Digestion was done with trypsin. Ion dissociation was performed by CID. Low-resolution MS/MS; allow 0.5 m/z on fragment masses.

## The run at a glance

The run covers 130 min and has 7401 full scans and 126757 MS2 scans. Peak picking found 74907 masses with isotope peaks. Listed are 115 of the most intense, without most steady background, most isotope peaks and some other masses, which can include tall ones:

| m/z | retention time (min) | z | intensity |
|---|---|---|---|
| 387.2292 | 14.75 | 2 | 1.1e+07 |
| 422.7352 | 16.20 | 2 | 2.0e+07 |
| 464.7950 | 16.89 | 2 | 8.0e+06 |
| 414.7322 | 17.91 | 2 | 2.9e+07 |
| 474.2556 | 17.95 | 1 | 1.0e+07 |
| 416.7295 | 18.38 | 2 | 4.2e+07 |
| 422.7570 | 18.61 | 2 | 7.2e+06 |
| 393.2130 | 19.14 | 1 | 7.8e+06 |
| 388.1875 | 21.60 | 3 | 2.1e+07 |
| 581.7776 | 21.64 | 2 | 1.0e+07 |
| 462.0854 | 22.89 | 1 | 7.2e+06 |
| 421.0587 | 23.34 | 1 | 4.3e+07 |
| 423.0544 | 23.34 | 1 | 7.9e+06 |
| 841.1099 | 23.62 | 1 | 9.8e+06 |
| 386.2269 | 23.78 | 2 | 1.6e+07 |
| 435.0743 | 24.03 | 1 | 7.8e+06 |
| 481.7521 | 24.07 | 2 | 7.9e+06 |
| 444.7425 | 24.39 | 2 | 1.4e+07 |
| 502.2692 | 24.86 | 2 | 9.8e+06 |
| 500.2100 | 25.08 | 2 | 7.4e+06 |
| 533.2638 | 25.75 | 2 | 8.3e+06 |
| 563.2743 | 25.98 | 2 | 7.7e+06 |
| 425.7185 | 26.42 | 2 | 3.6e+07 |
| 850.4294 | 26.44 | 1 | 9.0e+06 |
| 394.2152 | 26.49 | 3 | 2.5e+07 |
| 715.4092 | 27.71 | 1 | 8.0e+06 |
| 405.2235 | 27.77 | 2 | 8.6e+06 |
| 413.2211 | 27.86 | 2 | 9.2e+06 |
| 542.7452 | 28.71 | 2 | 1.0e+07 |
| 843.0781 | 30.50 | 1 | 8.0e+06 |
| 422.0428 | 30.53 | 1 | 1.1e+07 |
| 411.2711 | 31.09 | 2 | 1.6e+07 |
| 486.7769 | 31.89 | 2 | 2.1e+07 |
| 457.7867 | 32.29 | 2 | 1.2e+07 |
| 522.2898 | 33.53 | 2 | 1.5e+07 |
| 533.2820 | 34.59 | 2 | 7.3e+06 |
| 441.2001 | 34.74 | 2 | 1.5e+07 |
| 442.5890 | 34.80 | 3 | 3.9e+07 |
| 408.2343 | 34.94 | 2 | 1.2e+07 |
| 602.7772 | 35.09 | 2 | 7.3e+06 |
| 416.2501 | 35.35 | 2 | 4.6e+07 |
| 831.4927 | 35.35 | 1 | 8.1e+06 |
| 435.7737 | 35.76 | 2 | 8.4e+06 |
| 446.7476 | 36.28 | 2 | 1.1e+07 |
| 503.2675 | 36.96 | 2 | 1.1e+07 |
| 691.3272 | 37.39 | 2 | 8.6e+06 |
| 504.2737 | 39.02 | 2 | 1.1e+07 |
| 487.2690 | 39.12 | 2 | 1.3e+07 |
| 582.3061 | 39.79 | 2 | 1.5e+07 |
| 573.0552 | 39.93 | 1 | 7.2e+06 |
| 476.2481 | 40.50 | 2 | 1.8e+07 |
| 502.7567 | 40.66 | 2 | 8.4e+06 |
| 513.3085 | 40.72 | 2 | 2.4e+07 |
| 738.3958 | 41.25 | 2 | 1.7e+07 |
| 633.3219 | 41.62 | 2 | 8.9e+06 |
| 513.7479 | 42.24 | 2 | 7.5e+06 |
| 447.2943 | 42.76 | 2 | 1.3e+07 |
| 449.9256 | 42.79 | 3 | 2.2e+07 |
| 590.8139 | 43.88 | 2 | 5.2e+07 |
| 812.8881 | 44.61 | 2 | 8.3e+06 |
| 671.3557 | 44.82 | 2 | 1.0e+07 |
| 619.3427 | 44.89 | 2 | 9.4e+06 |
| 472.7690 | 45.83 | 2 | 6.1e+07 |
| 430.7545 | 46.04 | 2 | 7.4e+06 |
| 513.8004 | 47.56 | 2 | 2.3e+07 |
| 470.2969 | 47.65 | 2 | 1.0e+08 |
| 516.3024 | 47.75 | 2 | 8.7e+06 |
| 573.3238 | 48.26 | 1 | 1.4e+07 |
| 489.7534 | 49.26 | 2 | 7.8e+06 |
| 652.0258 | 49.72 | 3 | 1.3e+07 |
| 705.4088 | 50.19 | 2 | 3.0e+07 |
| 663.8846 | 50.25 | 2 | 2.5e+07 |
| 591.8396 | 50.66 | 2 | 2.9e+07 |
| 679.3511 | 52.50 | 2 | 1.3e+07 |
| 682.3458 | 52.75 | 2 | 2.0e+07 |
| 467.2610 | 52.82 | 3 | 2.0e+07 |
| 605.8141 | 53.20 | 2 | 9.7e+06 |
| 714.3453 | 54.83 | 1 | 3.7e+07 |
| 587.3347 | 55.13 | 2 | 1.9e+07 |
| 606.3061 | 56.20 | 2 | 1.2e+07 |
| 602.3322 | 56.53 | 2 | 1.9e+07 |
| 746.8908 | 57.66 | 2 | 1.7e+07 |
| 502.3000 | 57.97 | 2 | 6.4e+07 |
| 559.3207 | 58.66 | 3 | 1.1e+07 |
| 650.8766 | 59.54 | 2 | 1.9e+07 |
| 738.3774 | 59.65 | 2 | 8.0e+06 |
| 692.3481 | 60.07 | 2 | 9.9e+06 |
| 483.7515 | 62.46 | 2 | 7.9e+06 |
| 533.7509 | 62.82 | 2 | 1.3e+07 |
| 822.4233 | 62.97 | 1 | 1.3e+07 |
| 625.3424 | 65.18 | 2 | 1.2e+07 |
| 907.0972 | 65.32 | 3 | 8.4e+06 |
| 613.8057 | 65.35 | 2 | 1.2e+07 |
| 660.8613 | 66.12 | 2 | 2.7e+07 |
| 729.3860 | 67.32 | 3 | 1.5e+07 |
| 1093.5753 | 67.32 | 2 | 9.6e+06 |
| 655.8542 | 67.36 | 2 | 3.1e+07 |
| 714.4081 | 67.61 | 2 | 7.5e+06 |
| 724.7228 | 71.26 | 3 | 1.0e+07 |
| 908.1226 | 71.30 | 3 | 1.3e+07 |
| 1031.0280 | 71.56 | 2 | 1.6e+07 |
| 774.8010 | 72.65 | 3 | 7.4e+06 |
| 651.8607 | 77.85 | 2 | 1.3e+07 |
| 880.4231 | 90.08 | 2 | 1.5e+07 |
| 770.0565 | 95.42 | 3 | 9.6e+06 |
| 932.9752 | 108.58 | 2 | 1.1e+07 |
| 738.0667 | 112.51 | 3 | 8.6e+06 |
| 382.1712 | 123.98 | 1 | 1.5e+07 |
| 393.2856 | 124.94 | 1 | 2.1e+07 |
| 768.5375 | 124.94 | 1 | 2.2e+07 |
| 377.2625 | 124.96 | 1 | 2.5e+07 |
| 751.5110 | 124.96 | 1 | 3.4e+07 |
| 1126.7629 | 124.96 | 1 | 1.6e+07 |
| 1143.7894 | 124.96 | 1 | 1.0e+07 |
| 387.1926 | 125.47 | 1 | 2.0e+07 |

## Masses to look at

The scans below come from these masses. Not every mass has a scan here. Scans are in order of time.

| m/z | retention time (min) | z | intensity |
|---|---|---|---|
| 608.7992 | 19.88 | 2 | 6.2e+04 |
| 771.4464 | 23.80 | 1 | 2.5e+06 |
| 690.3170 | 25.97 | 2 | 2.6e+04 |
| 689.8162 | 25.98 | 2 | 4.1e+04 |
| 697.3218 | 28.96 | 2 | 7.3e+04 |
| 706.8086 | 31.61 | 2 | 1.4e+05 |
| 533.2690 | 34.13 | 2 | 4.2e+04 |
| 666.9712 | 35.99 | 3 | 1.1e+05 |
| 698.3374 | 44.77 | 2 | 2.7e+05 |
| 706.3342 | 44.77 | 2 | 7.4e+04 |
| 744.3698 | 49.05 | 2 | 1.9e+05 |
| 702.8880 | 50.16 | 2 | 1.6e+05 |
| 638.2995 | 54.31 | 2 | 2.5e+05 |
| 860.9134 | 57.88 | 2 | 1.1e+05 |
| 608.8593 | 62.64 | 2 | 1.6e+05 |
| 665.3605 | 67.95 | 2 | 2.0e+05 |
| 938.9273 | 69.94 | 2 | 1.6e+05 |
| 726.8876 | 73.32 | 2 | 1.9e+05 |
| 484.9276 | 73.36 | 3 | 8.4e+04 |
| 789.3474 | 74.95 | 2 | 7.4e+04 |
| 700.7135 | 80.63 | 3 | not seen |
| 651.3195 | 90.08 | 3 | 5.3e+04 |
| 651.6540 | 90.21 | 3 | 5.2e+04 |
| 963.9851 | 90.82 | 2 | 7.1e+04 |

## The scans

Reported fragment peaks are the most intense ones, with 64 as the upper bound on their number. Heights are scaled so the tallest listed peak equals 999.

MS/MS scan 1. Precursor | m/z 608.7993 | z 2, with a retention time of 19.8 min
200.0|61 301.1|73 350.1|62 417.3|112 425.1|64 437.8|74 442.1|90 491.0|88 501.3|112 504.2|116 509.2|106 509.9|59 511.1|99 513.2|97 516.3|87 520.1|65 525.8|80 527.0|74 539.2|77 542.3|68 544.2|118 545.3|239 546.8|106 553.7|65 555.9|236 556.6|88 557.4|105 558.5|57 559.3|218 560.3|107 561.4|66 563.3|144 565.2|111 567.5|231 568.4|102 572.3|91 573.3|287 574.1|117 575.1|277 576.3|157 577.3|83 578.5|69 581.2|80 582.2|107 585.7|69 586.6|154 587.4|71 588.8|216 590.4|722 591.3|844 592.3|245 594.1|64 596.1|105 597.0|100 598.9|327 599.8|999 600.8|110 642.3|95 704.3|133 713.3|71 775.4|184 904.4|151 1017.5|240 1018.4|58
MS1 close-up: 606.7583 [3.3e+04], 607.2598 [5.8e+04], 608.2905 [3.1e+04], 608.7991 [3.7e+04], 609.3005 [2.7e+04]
Fragment assignments:
599.8 parent-H2O 2+
573.3 y10 2+
575.1 y5
1017.5 y9
775.4 y7
904.4 y8
704.3 y6
504.2 y4
417.3 y3
509.2 y9 2+
513.2 b5
642.3 b6
442.1 b4
713.3 b7
425.1 b4-NH3
200.0 b2
1018.4 y9 isotope
Best candidate: AQIEAEASNQR - 0.99

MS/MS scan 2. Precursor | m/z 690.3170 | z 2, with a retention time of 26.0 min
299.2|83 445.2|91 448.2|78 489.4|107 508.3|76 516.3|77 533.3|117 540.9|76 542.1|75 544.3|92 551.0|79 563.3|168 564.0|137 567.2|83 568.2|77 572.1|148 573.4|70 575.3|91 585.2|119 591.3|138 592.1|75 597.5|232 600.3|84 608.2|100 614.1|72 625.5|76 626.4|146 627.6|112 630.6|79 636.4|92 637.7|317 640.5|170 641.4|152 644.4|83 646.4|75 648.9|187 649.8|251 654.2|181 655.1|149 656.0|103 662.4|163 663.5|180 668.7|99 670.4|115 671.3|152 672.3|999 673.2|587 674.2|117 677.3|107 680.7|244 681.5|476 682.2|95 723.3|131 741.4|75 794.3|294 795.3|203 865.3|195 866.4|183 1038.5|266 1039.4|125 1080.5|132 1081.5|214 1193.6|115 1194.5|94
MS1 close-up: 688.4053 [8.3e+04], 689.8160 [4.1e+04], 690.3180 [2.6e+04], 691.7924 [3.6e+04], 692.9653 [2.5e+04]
Fragment assignments:
794.3 y7
680.7 parent-H2O 2+
597.5 y11 2+
865.3 y8
563.3 y5
1080.5 y10
723.3 y6
585.2 b6
1193.6 y11
1194.5 y11 isotope
299.2 b3
567.2 b6-H2O
448.2 y4
540.9 y10 2+
Best candidate: GQLSQAAC(+57.02)DDSVK isolated at M+1 - 0.99

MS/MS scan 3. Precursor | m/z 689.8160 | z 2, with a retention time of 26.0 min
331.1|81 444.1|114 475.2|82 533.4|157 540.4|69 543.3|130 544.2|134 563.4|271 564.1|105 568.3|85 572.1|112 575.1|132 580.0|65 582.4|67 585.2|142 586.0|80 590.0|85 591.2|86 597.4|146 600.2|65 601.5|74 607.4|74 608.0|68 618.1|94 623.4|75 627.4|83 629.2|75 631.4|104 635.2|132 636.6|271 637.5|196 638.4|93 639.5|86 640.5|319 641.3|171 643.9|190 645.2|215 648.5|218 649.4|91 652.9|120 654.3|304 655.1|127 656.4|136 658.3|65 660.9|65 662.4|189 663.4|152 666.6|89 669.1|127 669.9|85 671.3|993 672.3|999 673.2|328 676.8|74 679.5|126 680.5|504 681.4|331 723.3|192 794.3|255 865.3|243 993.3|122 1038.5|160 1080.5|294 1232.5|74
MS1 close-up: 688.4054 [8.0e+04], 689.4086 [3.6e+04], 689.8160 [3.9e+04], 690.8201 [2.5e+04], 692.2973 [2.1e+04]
Fragment assignments:
680.5 parent-H2O 2+
1080.5 y10
563.4 y5
794.3 y7
865.3 y8
723.3 y6
597.4 y11 2+
585.2 b6
656.4 b7
993.3 y9
568.3 b6-NH3
1232.5 b12
Best candidate: GQLSQAAC(+57.02)DDSVK - 0.99

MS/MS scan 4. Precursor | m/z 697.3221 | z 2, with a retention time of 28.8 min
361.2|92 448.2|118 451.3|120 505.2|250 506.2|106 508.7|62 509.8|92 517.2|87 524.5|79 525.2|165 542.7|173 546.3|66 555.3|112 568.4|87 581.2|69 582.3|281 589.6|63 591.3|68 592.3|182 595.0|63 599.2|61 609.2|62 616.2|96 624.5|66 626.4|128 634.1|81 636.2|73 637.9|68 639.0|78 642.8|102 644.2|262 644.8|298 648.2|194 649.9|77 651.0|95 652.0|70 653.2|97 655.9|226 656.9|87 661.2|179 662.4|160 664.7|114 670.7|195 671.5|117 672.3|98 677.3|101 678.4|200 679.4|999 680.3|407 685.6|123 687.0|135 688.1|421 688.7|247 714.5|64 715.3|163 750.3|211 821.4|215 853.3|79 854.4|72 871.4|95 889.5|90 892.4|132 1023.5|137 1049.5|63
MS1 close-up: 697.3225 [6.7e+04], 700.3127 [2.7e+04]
Fragment assignments:
679.4 y7
688.1 parent-H2O 2+
680.3 y7 isotope
505.2 y5
821.4 y9
750.3 y8
592.3 y6
715.3 b8
1023.5 y11
892.4 y10
626.4 b7-H2O
448.2 y4
555.3 b6-H2O
506.2 y5 isotope
871.4 b10-H2O
361.2 y3
889.5 b10
Best candidate: EAAVMAAASSGSGER - 0.99

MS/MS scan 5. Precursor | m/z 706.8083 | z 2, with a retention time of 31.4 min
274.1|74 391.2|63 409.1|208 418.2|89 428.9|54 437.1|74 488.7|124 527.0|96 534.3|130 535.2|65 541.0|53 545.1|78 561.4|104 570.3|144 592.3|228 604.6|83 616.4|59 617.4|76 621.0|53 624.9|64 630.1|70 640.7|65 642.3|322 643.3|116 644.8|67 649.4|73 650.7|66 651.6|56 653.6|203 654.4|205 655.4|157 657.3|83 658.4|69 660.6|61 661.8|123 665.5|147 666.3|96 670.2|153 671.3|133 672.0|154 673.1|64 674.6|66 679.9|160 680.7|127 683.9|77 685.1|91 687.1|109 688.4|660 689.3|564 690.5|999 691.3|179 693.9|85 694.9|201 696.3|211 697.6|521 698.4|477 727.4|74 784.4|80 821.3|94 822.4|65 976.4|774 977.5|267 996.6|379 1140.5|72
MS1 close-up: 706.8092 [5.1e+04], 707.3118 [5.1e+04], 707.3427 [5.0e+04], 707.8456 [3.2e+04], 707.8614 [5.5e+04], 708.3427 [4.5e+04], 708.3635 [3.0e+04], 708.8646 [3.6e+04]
Fragment assignments:
976.4 y9
688.4 b7-H2O
697.6 parent-H2O 2+
977.5 y9 isotope
592.3 y5
409.1 a4
570.3 y10 2+
534.3 b5
488.7 y9 2+
821.3 b8
617.4 b6-H2O
437.1 b4
822.4 b8 isotope
Best candidate: GTDYPTADGTC(+57.02)VR - 0.90

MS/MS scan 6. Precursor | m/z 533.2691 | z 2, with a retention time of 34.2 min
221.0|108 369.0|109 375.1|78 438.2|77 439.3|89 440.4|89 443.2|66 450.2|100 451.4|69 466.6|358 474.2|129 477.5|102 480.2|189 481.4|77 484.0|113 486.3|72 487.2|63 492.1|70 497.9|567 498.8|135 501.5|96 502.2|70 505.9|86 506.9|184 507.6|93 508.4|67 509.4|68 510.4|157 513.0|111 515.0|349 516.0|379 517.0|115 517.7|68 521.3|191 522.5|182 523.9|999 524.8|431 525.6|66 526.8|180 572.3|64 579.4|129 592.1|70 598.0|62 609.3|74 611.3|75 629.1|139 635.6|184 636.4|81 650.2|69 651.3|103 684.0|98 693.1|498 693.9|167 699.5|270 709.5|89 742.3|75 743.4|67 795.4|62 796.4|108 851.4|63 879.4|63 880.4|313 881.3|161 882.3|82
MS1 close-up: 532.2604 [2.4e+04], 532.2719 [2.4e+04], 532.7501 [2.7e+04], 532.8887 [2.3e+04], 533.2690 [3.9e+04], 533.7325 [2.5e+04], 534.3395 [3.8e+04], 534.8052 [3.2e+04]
Fragment assignments: nothing assigned
Best candidate: unidentified

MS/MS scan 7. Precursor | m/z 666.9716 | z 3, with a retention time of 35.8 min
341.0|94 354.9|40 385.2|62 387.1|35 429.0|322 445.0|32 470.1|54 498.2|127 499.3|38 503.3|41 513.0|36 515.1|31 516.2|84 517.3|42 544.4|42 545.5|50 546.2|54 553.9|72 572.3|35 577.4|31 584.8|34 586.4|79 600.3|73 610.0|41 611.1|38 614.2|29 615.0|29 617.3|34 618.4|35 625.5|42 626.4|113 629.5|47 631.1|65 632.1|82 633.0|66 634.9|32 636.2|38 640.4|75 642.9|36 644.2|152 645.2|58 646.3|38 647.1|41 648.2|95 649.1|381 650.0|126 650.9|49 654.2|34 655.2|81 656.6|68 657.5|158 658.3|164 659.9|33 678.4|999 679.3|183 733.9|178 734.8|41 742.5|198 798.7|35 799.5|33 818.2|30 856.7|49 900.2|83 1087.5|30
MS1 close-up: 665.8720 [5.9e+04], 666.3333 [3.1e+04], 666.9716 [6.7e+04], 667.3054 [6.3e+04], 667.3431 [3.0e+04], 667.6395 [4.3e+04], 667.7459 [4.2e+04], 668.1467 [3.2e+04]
Fragment assignments:
678.4 y13 2+
742.5 y14 2+
644.2 b6
498.2 b5-H2O
626.4 b6-H2O
516.2 b5
900.2 y17 2+
586.4 y11 2+
645.2 b6 isotope
499.3 b5-H2O isotope
Best candidate: EASDLQPSN(+0.98)GETASADIHR - 0.75

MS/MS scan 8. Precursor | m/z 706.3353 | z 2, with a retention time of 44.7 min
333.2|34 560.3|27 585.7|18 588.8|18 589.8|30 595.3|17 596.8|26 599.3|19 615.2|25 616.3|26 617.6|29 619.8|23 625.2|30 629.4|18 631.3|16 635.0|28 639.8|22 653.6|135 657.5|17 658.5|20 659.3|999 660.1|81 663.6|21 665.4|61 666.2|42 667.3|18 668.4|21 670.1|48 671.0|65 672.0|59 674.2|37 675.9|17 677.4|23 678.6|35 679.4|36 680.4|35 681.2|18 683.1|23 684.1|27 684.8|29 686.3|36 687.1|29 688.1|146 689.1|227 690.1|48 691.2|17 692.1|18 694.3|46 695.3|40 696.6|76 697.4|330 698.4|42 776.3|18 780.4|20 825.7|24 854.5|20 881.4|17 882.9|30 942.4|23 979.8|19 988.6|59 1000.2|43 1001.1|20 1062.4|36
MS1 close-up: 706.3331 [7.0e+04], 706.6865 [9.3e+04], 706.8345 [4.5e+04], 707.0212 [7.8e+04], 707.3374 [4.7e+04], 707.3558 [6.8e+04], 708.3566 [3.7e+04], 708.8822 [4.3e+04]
Fragment assignments:
697.4 parent-H2O 2+
689.1 b6
690.1 b6 isotope
1062.4 b9-NH3
333.2 y3
560.3 y5
615.2 b5-NH3
Best candidate: QLDQM(+15.99)GYNIGTR - 0.90

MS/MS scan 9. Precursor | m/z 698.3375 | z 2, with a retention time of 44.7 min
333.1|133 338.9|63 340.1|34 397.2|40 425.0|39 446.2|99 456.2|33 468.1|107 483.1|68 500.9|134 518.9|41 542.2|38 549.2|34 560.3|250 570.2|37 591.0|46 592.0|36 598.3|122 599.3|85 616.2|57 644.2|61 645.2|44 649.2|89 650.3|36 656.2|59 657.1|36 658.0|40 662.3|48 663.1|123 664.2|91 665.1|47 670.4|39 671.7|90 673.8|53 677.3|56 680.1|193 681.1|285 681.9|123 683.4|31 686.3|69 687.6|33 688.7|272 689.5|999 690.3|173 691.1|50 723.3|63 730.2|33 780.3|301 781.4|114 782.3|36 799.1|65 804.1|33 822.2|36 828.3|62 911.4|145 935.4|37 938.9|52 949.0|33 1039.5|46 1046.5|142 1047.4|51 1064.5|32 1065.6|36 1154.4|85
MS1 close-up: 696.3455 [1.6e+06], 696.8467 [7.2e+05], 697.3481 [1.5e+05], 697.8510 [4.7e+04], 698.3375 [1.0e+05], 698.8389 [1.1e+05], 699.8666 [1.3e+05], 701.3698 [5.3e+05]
Fragment assignments:
689.5 parent-H2O 2+
780.3 y7
560.3 y5
911.4 y8
1046.5 b9-NH3
333.1 y3
598.3 b5-H2O
781.4 y7 isotope
468.1 b4-NH3
446.2 y4
1154.4 y10
723.3 y6
656.2 b6-NH3
616.2 b5
1047.4 b9-NH3 isotope
1039.5 y9
542.2 y5-H2O
456.2 y8 2+
Best candidate: QLDQMGYNIGTR - 0.99

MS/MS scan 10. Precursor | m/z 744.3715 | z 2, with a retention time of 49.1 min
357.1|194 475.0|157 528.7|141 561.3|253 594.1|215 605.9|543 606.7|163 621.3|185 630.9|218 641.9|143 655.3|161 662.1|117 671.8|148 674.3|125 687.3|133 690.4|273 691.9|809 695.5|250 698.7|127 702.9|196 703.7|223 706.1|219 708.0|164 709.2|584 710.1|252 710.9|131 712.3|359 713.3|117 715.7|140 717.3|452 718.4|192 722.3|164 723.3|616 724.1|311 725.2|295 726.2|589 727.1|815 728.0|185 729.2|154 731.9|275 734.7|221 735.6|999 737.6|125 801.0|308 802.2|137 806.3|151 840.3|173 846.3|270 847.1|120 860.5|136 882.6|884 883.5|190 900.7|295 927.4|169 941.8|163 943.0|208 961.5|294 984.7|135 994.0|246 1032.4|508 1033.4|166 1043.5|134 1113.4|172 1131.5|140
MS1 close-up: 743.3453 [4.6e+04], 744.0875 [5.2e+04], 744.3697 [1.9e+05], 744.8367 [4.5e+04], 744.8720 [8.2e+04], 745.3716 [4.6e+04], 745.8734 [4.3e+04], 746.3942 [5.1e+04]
Fragment assignments:
735.6 parent-H2O 2+
1032.4 y10
961.5 y9
690.4 y6
561.3 y5
357.1 b3
1113.4 b11
927.4 b9
1033.4 y10 isotope
1131.5 y11
860.5 y8
984.7 b10
Best candidate: DQLVATLGEGEAER - 0.99

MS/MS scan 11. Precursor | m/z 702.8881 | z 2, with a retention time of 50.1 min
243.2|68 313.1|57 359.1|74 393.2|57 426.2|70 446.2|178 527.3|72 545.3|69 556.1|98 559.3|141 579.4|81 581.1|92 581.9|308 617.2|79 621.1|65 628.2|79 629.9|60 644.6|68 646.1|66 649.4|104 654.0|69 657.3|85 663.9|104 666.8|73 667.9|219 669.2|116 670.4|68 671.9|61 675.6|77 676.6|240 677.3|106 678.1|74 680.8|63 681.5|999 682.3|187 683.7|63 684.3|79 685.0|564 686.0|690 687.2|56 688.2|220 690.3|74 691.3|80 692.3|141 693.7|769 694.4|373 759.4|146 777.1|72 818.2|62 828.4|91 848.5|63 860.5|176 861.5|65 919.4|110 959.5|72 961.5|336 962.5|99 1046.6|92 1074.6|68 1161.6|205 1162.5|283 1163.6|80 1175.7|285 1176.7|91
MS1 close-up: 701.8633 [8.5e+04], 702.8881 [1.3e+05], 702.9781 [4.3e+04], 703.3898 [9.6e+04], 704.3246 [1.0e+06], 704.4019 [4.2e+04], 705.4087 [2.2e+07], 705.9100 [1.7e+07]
Fragment assignments:
693.7 parent-H2O 2+
961.5 y9
1175.7 y11
688.2 y6
446.2 y4
860.5 y8
759.4 y7
559.3 y5
962.5 y9 isotope
1046.6 b10
828.4 b8-H2O
1176.7 y11 isotope
579.4 y11-H2O 2+
628.2 b6-H2O
359.1 y3
959.5 b9
527.3 b5-H2O
426.2 b4-H2O
545.3 b5
670.4 y6-H2O
1074.6 y10
861.5 y8 isotope
313.1 b3-H2O
Best candidate: TQTLTTAEISALR - 0.99

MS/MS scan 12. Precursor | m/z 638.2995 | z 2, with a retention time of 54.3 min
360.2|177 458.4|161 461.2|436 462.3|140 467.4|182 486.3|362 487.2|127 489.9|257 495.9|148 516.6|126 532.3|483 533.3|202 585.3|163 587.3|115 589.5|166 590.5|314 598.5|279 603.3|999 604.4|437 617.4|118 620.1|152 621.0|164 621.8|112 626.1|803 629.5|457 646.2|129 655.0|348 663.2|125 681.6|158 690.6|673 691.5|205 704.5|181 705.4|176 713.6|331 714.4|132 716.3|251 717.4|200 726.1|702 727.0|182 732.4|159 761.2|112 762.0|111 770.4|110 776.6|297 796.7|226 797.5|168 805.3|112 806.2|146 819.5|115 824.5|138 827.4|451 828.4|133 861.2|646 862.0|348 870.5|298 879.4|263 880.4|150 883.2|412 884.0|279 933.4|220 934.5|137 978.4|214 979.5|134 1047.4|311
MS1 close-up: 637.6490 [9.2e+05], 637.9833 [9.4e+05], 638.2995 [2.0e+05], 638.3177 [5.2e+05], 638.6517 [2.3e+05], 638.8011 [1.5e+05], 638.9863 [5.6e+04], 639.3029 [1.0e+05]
Fragment assignments:
726.1 y6
629.5 parent-H2O 2+
827.4 y7
655.0 y5
1047.4 y9
727.0 y6 isotope
495.9 y8 2+
828.4 y7 isotope
Best candidate: DLGYTADMVYK - 0.99

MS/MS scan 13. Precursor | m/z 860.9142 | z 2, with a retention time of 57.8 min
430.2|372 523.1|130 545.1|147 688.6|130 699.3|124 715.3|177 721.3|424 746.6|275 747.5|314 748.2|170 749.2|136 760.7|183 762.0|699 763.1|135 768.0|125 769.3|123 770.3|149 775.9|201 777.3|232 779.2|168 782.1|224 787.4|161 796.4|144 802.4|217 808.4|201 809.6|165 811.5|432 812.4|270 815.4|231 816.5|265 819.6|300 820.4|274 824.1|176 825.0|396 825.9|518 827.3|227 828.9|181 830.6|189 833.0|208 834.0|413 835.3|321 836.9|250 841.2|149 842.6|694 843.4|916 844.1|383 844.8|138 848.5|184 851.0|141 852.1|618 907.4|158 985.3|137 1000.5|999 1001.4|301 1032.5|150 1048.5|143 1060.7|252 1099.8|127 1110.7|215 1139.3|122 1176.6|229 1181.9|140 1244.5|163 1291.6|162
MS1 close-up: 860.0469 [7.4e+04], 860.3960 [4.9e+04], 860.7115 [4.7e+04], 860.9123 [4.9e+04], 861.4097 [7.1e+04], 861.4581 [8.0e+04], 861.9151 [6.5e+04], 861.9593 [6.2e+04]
Fragment assignments:
1000.5 y10
762.0 y14 2+
852.1 parent-H2O 2+
811.5 y15 2+
721.3 b6
430.2 y4
1001.4 y10 isotope
816.5 y8
1176.6 b11
715.3 y7
1244.5 y12
1291.6 b12
545.1 y5
Best candidate: VVFMDEPSTGLDPASR - 0.99

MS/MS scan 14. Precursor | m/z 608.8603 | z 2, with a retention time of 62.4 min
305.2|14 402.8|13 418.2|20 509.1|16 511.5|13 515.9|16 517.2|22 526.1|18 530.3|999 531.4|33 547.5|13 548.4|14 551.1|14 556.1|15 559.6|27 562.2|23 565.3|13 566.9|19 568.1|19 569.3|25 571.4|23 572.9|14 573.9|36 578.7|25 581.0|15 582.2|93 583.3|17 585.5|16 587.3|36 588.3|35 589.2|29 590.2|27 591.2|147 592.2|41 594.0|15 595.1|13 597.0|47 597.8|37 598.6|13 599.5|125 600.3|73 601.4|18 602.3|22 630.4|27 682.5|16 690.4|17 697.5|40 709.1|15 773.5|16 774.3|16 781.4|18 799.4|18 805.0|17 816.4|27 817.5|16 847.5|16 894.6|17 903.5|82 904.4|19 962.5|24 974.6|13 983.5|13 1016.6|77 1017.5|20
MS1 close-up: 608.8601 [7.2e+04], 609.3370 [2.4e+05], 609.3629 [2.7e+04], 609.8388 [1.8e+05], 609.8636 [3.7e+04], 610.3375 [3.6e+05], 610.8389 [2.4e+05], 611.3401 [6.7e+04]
Fragment assignments:
599.5 parent-H2O 2+
903.5 y9
1016.6 y10
587.3 b6
630.4 y6
816.4 y8
569.3 b6-H2O
517.2 y5
1017.5 y10 isotope
904.4 y9 isotope
817.5 y8 isotope
Best candidate: VTISDALVLASK - 0.99

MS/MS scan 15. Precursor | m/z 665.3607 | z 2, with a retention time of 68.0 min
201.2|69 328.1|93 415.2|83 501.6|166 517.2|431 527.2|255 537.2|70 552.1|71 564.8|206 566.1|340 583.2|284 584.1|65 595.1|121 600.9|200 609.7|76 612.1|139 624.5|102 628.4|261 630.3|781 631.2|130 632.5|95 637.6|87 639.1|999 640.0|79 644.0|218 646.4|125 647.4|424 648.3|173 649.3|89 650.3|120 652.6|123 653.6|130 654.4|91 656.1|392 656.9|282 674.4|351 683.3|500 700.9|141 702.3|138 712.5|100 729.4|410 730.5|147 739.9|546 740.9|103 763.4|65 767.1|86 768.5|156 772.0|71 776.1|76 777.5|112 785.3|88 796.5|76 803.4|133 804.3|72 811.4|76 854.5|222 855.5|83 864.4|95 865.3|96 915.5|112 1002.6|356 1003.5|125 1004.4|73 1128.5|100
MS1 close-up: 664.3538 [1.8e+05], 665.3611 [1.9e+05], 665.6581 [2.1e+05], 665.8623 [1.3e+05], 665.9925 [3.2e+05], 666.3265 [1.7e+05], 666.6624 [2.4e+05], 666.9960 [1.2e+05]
Fragment assignments:
729.4 y7
656.1 parent-H2O 2+
1002.6 y9
583.2 b5-H2O
628.4 y6
527.2 y5
501.6 y9 2+
730.5 y7 isotope
702.3 b6
803.4 b7
1003.5 y9 isotope
915.5 y8
328.1 b3
785.3 b7-H2O
415.2 b4
804.3 b7 isotope
201.2 a2
584.1 b5-H2O isotope
Best candidate: DLVSWTTPALAR - 0.90

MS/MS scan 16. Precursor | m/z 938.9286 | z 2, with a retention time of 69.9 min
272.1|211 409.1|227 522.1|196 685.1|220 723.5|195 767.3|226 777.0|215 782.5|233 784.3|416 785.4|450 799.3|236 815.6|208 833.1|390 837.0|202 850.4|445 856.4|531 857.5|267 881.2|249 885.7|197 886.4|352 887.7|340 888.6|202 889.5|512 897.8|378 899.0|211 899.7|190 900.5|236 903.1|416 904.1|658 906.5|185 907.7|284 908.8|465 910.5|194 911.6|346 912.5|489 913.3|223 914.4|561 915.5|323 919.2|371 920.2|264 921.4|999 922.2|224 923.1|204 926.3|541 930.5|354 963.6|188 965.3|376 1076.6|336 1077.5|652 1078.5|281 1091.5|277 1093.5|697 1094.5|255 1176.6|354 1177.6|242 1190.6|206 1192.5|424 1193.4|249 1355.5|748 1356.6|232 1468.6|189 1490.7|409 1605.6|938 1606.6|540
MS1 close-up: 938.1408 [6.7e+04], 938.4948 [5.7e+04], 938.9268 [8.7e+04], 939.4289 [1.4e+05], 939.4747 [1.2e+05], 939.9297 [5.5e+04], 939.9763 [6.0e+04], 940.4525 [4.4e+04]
Fragment assignments:
1605.6 b13
1355.5 y11
1093.5 y9
1606.6 b13 isotope
912.5 b7
850.4 y7
1192.5 y10
784.3 b6
1490.7 b12
965.3 y8
1094.5 y9 isotope
1193.4 y10 isotope
1356.6 y11 isotope
409.1 b3
767.3 b6-NH3
913.3 b7 isotope
272.1 y2
1190.6 b9
1468.6 y12
Best candidate: NFFIYVQDYNDADPR - 0.99

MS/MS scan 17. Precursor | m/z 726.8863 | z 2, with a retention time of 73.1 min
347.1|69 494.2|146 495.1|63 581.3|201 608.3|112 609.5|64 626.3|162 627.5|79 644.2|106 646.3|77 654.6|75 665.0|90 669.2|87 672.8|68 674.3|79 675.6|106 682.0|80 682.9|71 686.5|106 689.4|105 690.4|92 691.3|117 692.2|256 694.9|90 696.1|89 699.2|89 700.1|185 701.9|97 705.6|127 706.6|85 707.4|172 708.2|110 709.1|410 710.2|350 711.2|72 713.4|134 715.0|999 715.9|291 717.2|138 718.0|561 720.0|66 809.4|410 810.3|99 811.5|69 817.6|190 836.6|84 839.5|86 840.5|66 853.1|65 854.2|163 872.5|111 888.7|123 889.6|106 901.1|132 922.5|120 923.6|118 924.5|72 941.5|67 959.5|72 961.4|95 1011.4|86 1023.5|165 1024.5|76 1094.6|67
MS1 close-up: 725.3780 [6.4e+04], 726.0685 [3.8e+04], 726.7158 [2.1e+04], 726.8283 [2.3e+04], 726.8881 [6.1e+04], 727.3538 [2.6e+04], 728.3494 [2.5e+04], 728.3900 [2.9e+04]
Fragment assignments:
718.0 parent-H2O 2+
809.4 y7
581.3 y5
1023.5 y9
626.3 b7-H2O
494.2 y4
922.5 y8
872.5 b9
644.2 b7
810.3 y7 isotope
627.5 b7-H2O isotope
1024.5 y9 isotope
959.5 b10
347.1 y3
1094.6 y10
941.5 b10-H2O
495.1 y4 isotope
Best candidate: TASVATLVESFATR - 0.99

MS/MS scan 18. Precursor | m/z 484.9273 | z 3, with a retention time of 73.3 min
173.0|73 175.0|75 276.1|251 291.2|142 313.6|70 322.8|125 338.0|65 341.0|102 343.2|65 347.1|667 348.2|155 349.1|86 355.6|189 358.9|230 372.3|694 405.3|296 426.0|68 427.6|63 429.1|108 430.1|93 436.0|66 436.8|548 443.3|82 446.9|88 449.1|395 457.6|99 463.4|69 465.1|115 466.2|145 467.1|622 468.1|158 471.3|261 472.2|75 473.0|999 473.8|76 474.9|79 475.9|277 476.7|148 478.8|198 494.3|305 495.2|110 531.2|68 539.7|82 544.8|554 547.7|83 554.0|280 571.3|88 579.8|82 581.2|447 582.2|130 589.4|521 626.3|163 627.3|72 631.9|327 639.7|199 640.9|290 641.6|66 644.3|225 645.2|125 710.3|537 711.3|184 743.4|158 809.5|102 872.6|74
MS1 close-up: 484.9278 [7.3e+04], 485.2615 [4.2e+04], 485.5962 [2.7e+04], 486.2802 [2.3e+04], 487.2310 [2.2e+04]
The same neutral mass as scan 17, in a different charge state and at about the same time. Recurring here: that scan's b7, b9, y3, y4, y5 and y7.
Fragment assignments:
372.3 b8 2+
347.1 y3
544.8 b11-H2O 2+
436.8 b9 2+
710.3 y6
589.4 b12 2+
581.2 y5
494.3 y4
405.3 y7 2+
640.9 y12 2+
554.0 b11 2+
471.3 b10-H2O 2+
276.1 y2
644.3 b7
639.7 b13 2+
355.6 y6 2+
711.3 y6 isotope
626.3 b7-H2O
743.4 b8
291.2 y5 2+
582.2 y5 isotope
645.2 b7 isotope
322.8 b7 2+
495.2 y4 isotope
809.5 y7
547.7 y10 2+
175.0 y1
872.6 b9
173.0 b2
627.3 b7-H2O isotope
313.6 b7-H2O 2+
531.2 b6
Best candidate: TASVATLVESFATR - 0.99

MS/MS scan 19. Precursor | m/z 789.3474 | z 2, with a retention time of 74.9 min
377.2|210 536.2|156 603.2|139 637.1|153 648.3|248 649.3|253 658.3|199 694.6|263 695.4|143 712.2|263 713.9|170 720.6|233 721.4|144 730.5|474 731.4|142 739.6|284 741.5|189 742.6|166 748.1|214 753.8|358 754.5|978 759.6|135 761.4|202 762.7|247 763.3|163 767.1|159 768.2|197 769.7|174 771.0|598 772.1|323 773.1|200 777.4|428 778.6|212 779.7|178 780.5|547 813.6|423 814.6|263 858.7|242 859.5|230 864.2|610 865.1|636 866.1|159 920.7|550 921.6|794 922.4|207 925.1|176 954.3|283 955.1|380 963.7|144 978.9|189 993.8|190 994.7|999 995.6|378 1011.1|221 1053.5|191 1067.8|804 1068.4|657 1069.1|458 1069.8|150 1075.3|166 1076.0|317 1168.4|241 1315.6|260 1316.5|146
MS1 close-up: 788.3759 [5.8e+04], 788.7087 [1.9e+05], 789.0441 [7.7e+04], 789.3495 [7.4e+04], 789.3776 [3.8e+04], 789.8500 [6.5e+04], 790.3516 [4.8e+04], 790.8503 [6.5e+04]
Fragment assignments:
1315.6 y10
648.3 y5-NH3
1168.4 y9
658.3 y10 2+
1053.5 y8
763.3 y6-NH3
536.2 y4
1316.5 y10 isotope
Best candidate: VYFDSWDEFVDR - 0.90

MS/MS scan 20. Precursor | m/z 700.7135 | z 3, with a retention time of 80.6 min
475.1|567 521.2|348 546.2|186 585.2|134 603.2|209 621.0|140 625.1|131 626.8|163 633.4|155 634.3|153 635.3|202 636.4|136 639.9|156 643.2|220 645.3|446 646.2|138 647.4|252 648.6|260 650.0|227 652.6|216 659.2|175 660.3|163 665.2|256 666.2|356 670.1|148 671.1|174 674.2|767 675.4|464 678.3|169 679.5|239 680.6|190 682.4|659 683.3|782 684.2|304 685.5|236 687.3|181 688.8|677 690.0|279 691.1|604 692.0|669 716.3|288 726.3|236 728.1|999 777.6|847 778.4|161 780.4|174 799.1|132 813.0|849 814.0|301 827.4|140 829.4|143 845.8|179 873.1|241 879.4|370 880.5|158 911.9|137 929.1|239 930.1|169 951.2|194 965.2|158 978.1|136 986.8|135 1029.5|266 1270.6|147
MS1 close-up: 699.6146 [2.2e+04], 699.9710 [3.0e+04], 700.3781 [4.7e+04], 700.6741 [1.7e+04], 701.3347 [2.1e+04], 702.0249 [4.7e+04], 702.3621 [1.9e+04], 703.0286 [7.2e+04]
Fragment assignments:
728.1 b14 2+
813.0 b16 2+
777.6 b15 2+
683.3 b13-H2O 2+
475.1 y4
645.3 y6
716.3 y7
1029.5 b10
929.1 y18 2+
726.3 b7-H2O
643.2 y12 2+
546.2 y5
678.3 y13 2+
1270.6 b12
829.4 y8
646.2 y6 isotope
585.2 y11 2+
Best candidate: IEALTSEADVLQLAVAEAQK isolated at M+1 - 0.99

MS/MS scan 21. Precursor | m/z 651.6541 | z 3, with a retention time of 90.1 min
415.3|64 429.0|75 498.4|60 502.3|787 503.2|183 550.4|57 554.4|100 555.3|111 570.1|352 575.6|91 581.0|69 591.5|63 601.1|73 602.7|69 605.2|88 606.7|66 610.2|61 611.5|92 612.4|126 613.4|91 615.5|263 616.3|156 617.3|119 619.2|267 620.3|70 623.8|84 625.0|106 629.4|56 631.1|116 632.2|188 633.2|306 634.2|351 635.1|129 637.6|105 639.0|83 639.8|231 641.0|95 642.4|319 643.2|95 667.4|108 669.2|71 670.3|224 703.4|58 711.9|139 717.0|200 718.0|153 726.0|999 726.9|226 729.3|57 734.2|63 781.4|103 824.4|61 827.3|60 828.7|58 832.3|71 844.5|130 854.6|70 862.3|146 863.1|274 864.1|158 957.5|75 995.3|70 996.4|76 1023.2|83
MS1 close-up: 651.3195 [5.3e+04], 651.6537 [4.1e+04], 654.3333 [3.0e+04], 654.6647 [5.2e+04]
Fragment assignments:
726.0 b12 2+
502.3 y4
619.2 b5
615.5 y5
717.0 y12 2+ or b12-H2O 2+
503.2 y4 isotope
862.3 y14 2+
844.5 y7
612.4 b10 2+
667.4 y11 2+
957.5 y8
669.2 b11 2+
620.3 b5 isotope
498.4 b8 2+
729.3 y6
Best candidate: DLYQVNMMLDNLPVMR isolated at M+1 - 0.99

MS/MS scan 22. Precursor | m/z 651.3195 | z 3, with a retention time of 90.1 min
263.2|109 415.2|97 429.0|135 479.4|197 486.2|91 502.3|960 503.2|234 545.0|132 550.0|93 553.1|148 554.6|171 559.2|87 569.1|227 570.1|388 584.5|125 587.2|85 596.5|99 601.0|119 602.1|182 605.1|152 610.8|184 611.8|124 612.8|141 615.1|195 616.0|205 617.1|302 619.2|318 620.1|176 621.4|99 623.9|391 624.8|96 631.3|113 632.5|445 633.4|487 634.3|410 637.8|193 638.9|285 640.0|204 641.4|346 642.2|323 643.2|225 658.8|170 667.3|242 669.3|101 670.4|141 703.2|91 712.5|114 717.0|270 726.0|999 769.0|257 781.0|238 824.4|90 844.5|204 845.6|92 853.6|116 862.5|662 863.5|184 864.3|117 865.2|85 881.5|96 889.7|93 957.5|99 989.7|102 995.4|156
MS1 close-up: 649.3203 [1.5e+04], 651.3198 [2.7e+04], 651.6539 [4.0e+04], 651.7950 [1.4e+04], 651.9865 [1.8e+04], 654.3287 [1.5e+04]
Fragment assignments:
726.0 b12 2+
502.3 y4
862.5 y14 2+
619.2 b5
717.0 y12 2+ or b12-H2O 2+
667.3 y11 2+
781.0 y13 2+
503.2 y4 isotope
844.5 y7
479.4 y8 2+
995.4 b8
545.0 y9 2+
669.3 b11 2+
957.5 y8
889.7 b15 2+
845.6 y7 isotope
Best candidate: DLYQVNMMLDNLPVMR - 0.99

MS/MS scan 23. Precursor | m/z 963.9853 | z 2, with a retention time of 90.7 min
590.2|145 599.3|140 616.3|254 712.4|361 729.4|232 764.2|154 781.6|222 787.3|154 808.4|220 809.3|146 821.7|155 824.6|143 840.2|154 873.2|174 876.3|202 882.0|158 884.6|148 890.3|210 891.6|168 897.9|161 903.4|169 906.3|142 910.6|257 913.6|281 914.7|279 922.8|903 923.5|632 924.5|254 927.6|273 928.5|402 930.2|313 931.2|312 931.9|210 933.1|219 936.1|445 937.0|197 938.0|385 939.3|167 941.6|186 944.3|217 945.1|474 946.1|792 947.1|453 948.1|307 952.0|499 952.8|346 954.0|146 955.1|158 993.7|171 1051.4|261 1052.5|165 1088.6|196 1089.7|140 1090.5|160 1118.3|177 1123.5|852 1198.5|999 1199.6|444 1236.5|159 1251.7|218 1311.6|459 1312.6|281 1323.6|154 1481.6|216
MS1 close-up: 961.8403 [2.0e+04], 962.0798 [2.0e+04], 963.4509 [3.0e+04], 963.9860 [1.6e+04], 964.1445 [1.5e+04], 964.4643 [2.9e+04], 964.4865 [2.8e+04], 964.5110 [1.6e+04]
Fragment assignments:
1198.5 y11
1311.6 y12
1199.6 y11 isotope
712.4 b7-NH3
1312.6 y12 isotope
1051.4 y10
616.3 b6
729.4 b7
808.4 y8
1481.6 y14
876.3 b8
1052.5 y10 isotope
955.1 parent-H2O 2+
809.3 y8 isotope
590.2 y6
906.3 y9-NH3
599.3 b6-NH3
Best candidate: FNLAAVIFQDMSATEAAK - 0.90

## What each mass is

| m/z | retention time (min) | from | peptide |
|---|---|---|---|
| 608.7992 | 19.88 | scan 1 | AQIEAEASNQR |
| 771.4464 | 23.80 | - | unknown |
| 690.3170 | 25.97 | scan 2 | GQLSQAAC(+57.02)DDSVK isolated at M+1 |
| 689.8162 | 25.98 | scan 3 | GQLSQAAC(+57.02)DDSVK |
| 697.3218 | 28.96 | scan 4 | EAAVMAAASSGSGER |
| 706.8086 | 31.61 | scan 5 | GTDYPTADGTC(+57.02)VR |
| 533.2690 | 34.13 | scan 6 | unknown |
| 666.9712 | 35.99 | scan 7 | EASDLQPSN(+0.98)GETASADIHR (uncertain) |
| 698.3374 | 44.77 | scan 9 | QLDQMGYNIGTR |
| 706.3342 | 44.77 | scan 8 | QLDQM(+15.99)GYNIGTR |
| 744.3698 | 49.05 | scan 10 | DQLVATLGEGEAER |
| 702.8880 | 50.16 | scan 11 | TQTLTTAEISALR |
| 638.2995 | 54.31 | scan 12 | DLGYTADMVYK |
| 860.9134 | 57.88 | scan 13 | VVFMDEPSTGLDPASR |
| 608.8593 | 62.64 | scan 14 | VTISDALVLASK |
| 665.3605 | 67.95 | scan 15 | DLVSWTTPALAR |
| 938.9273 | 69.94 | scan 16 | NFFIYVQDYNDADPR |
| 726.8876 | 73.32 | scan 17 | TASVATLVESFATR |
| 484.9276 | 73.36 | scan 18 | TASVATLVESFATR |
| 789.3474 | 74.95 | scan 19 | VYFDSWDEFVDR |
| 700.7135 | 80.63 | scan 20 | IEALTSEADVLQLAVAEAQK isolated at M+1 |
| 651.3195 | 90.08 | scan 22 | DLYQVNMMLDNLPVMR |
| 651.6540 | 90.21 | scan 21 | DLYQVNMMLDNLPVMR isolated at M+1 |
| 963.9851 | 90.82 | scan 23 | FNLAAVIFQDMSATEAAK |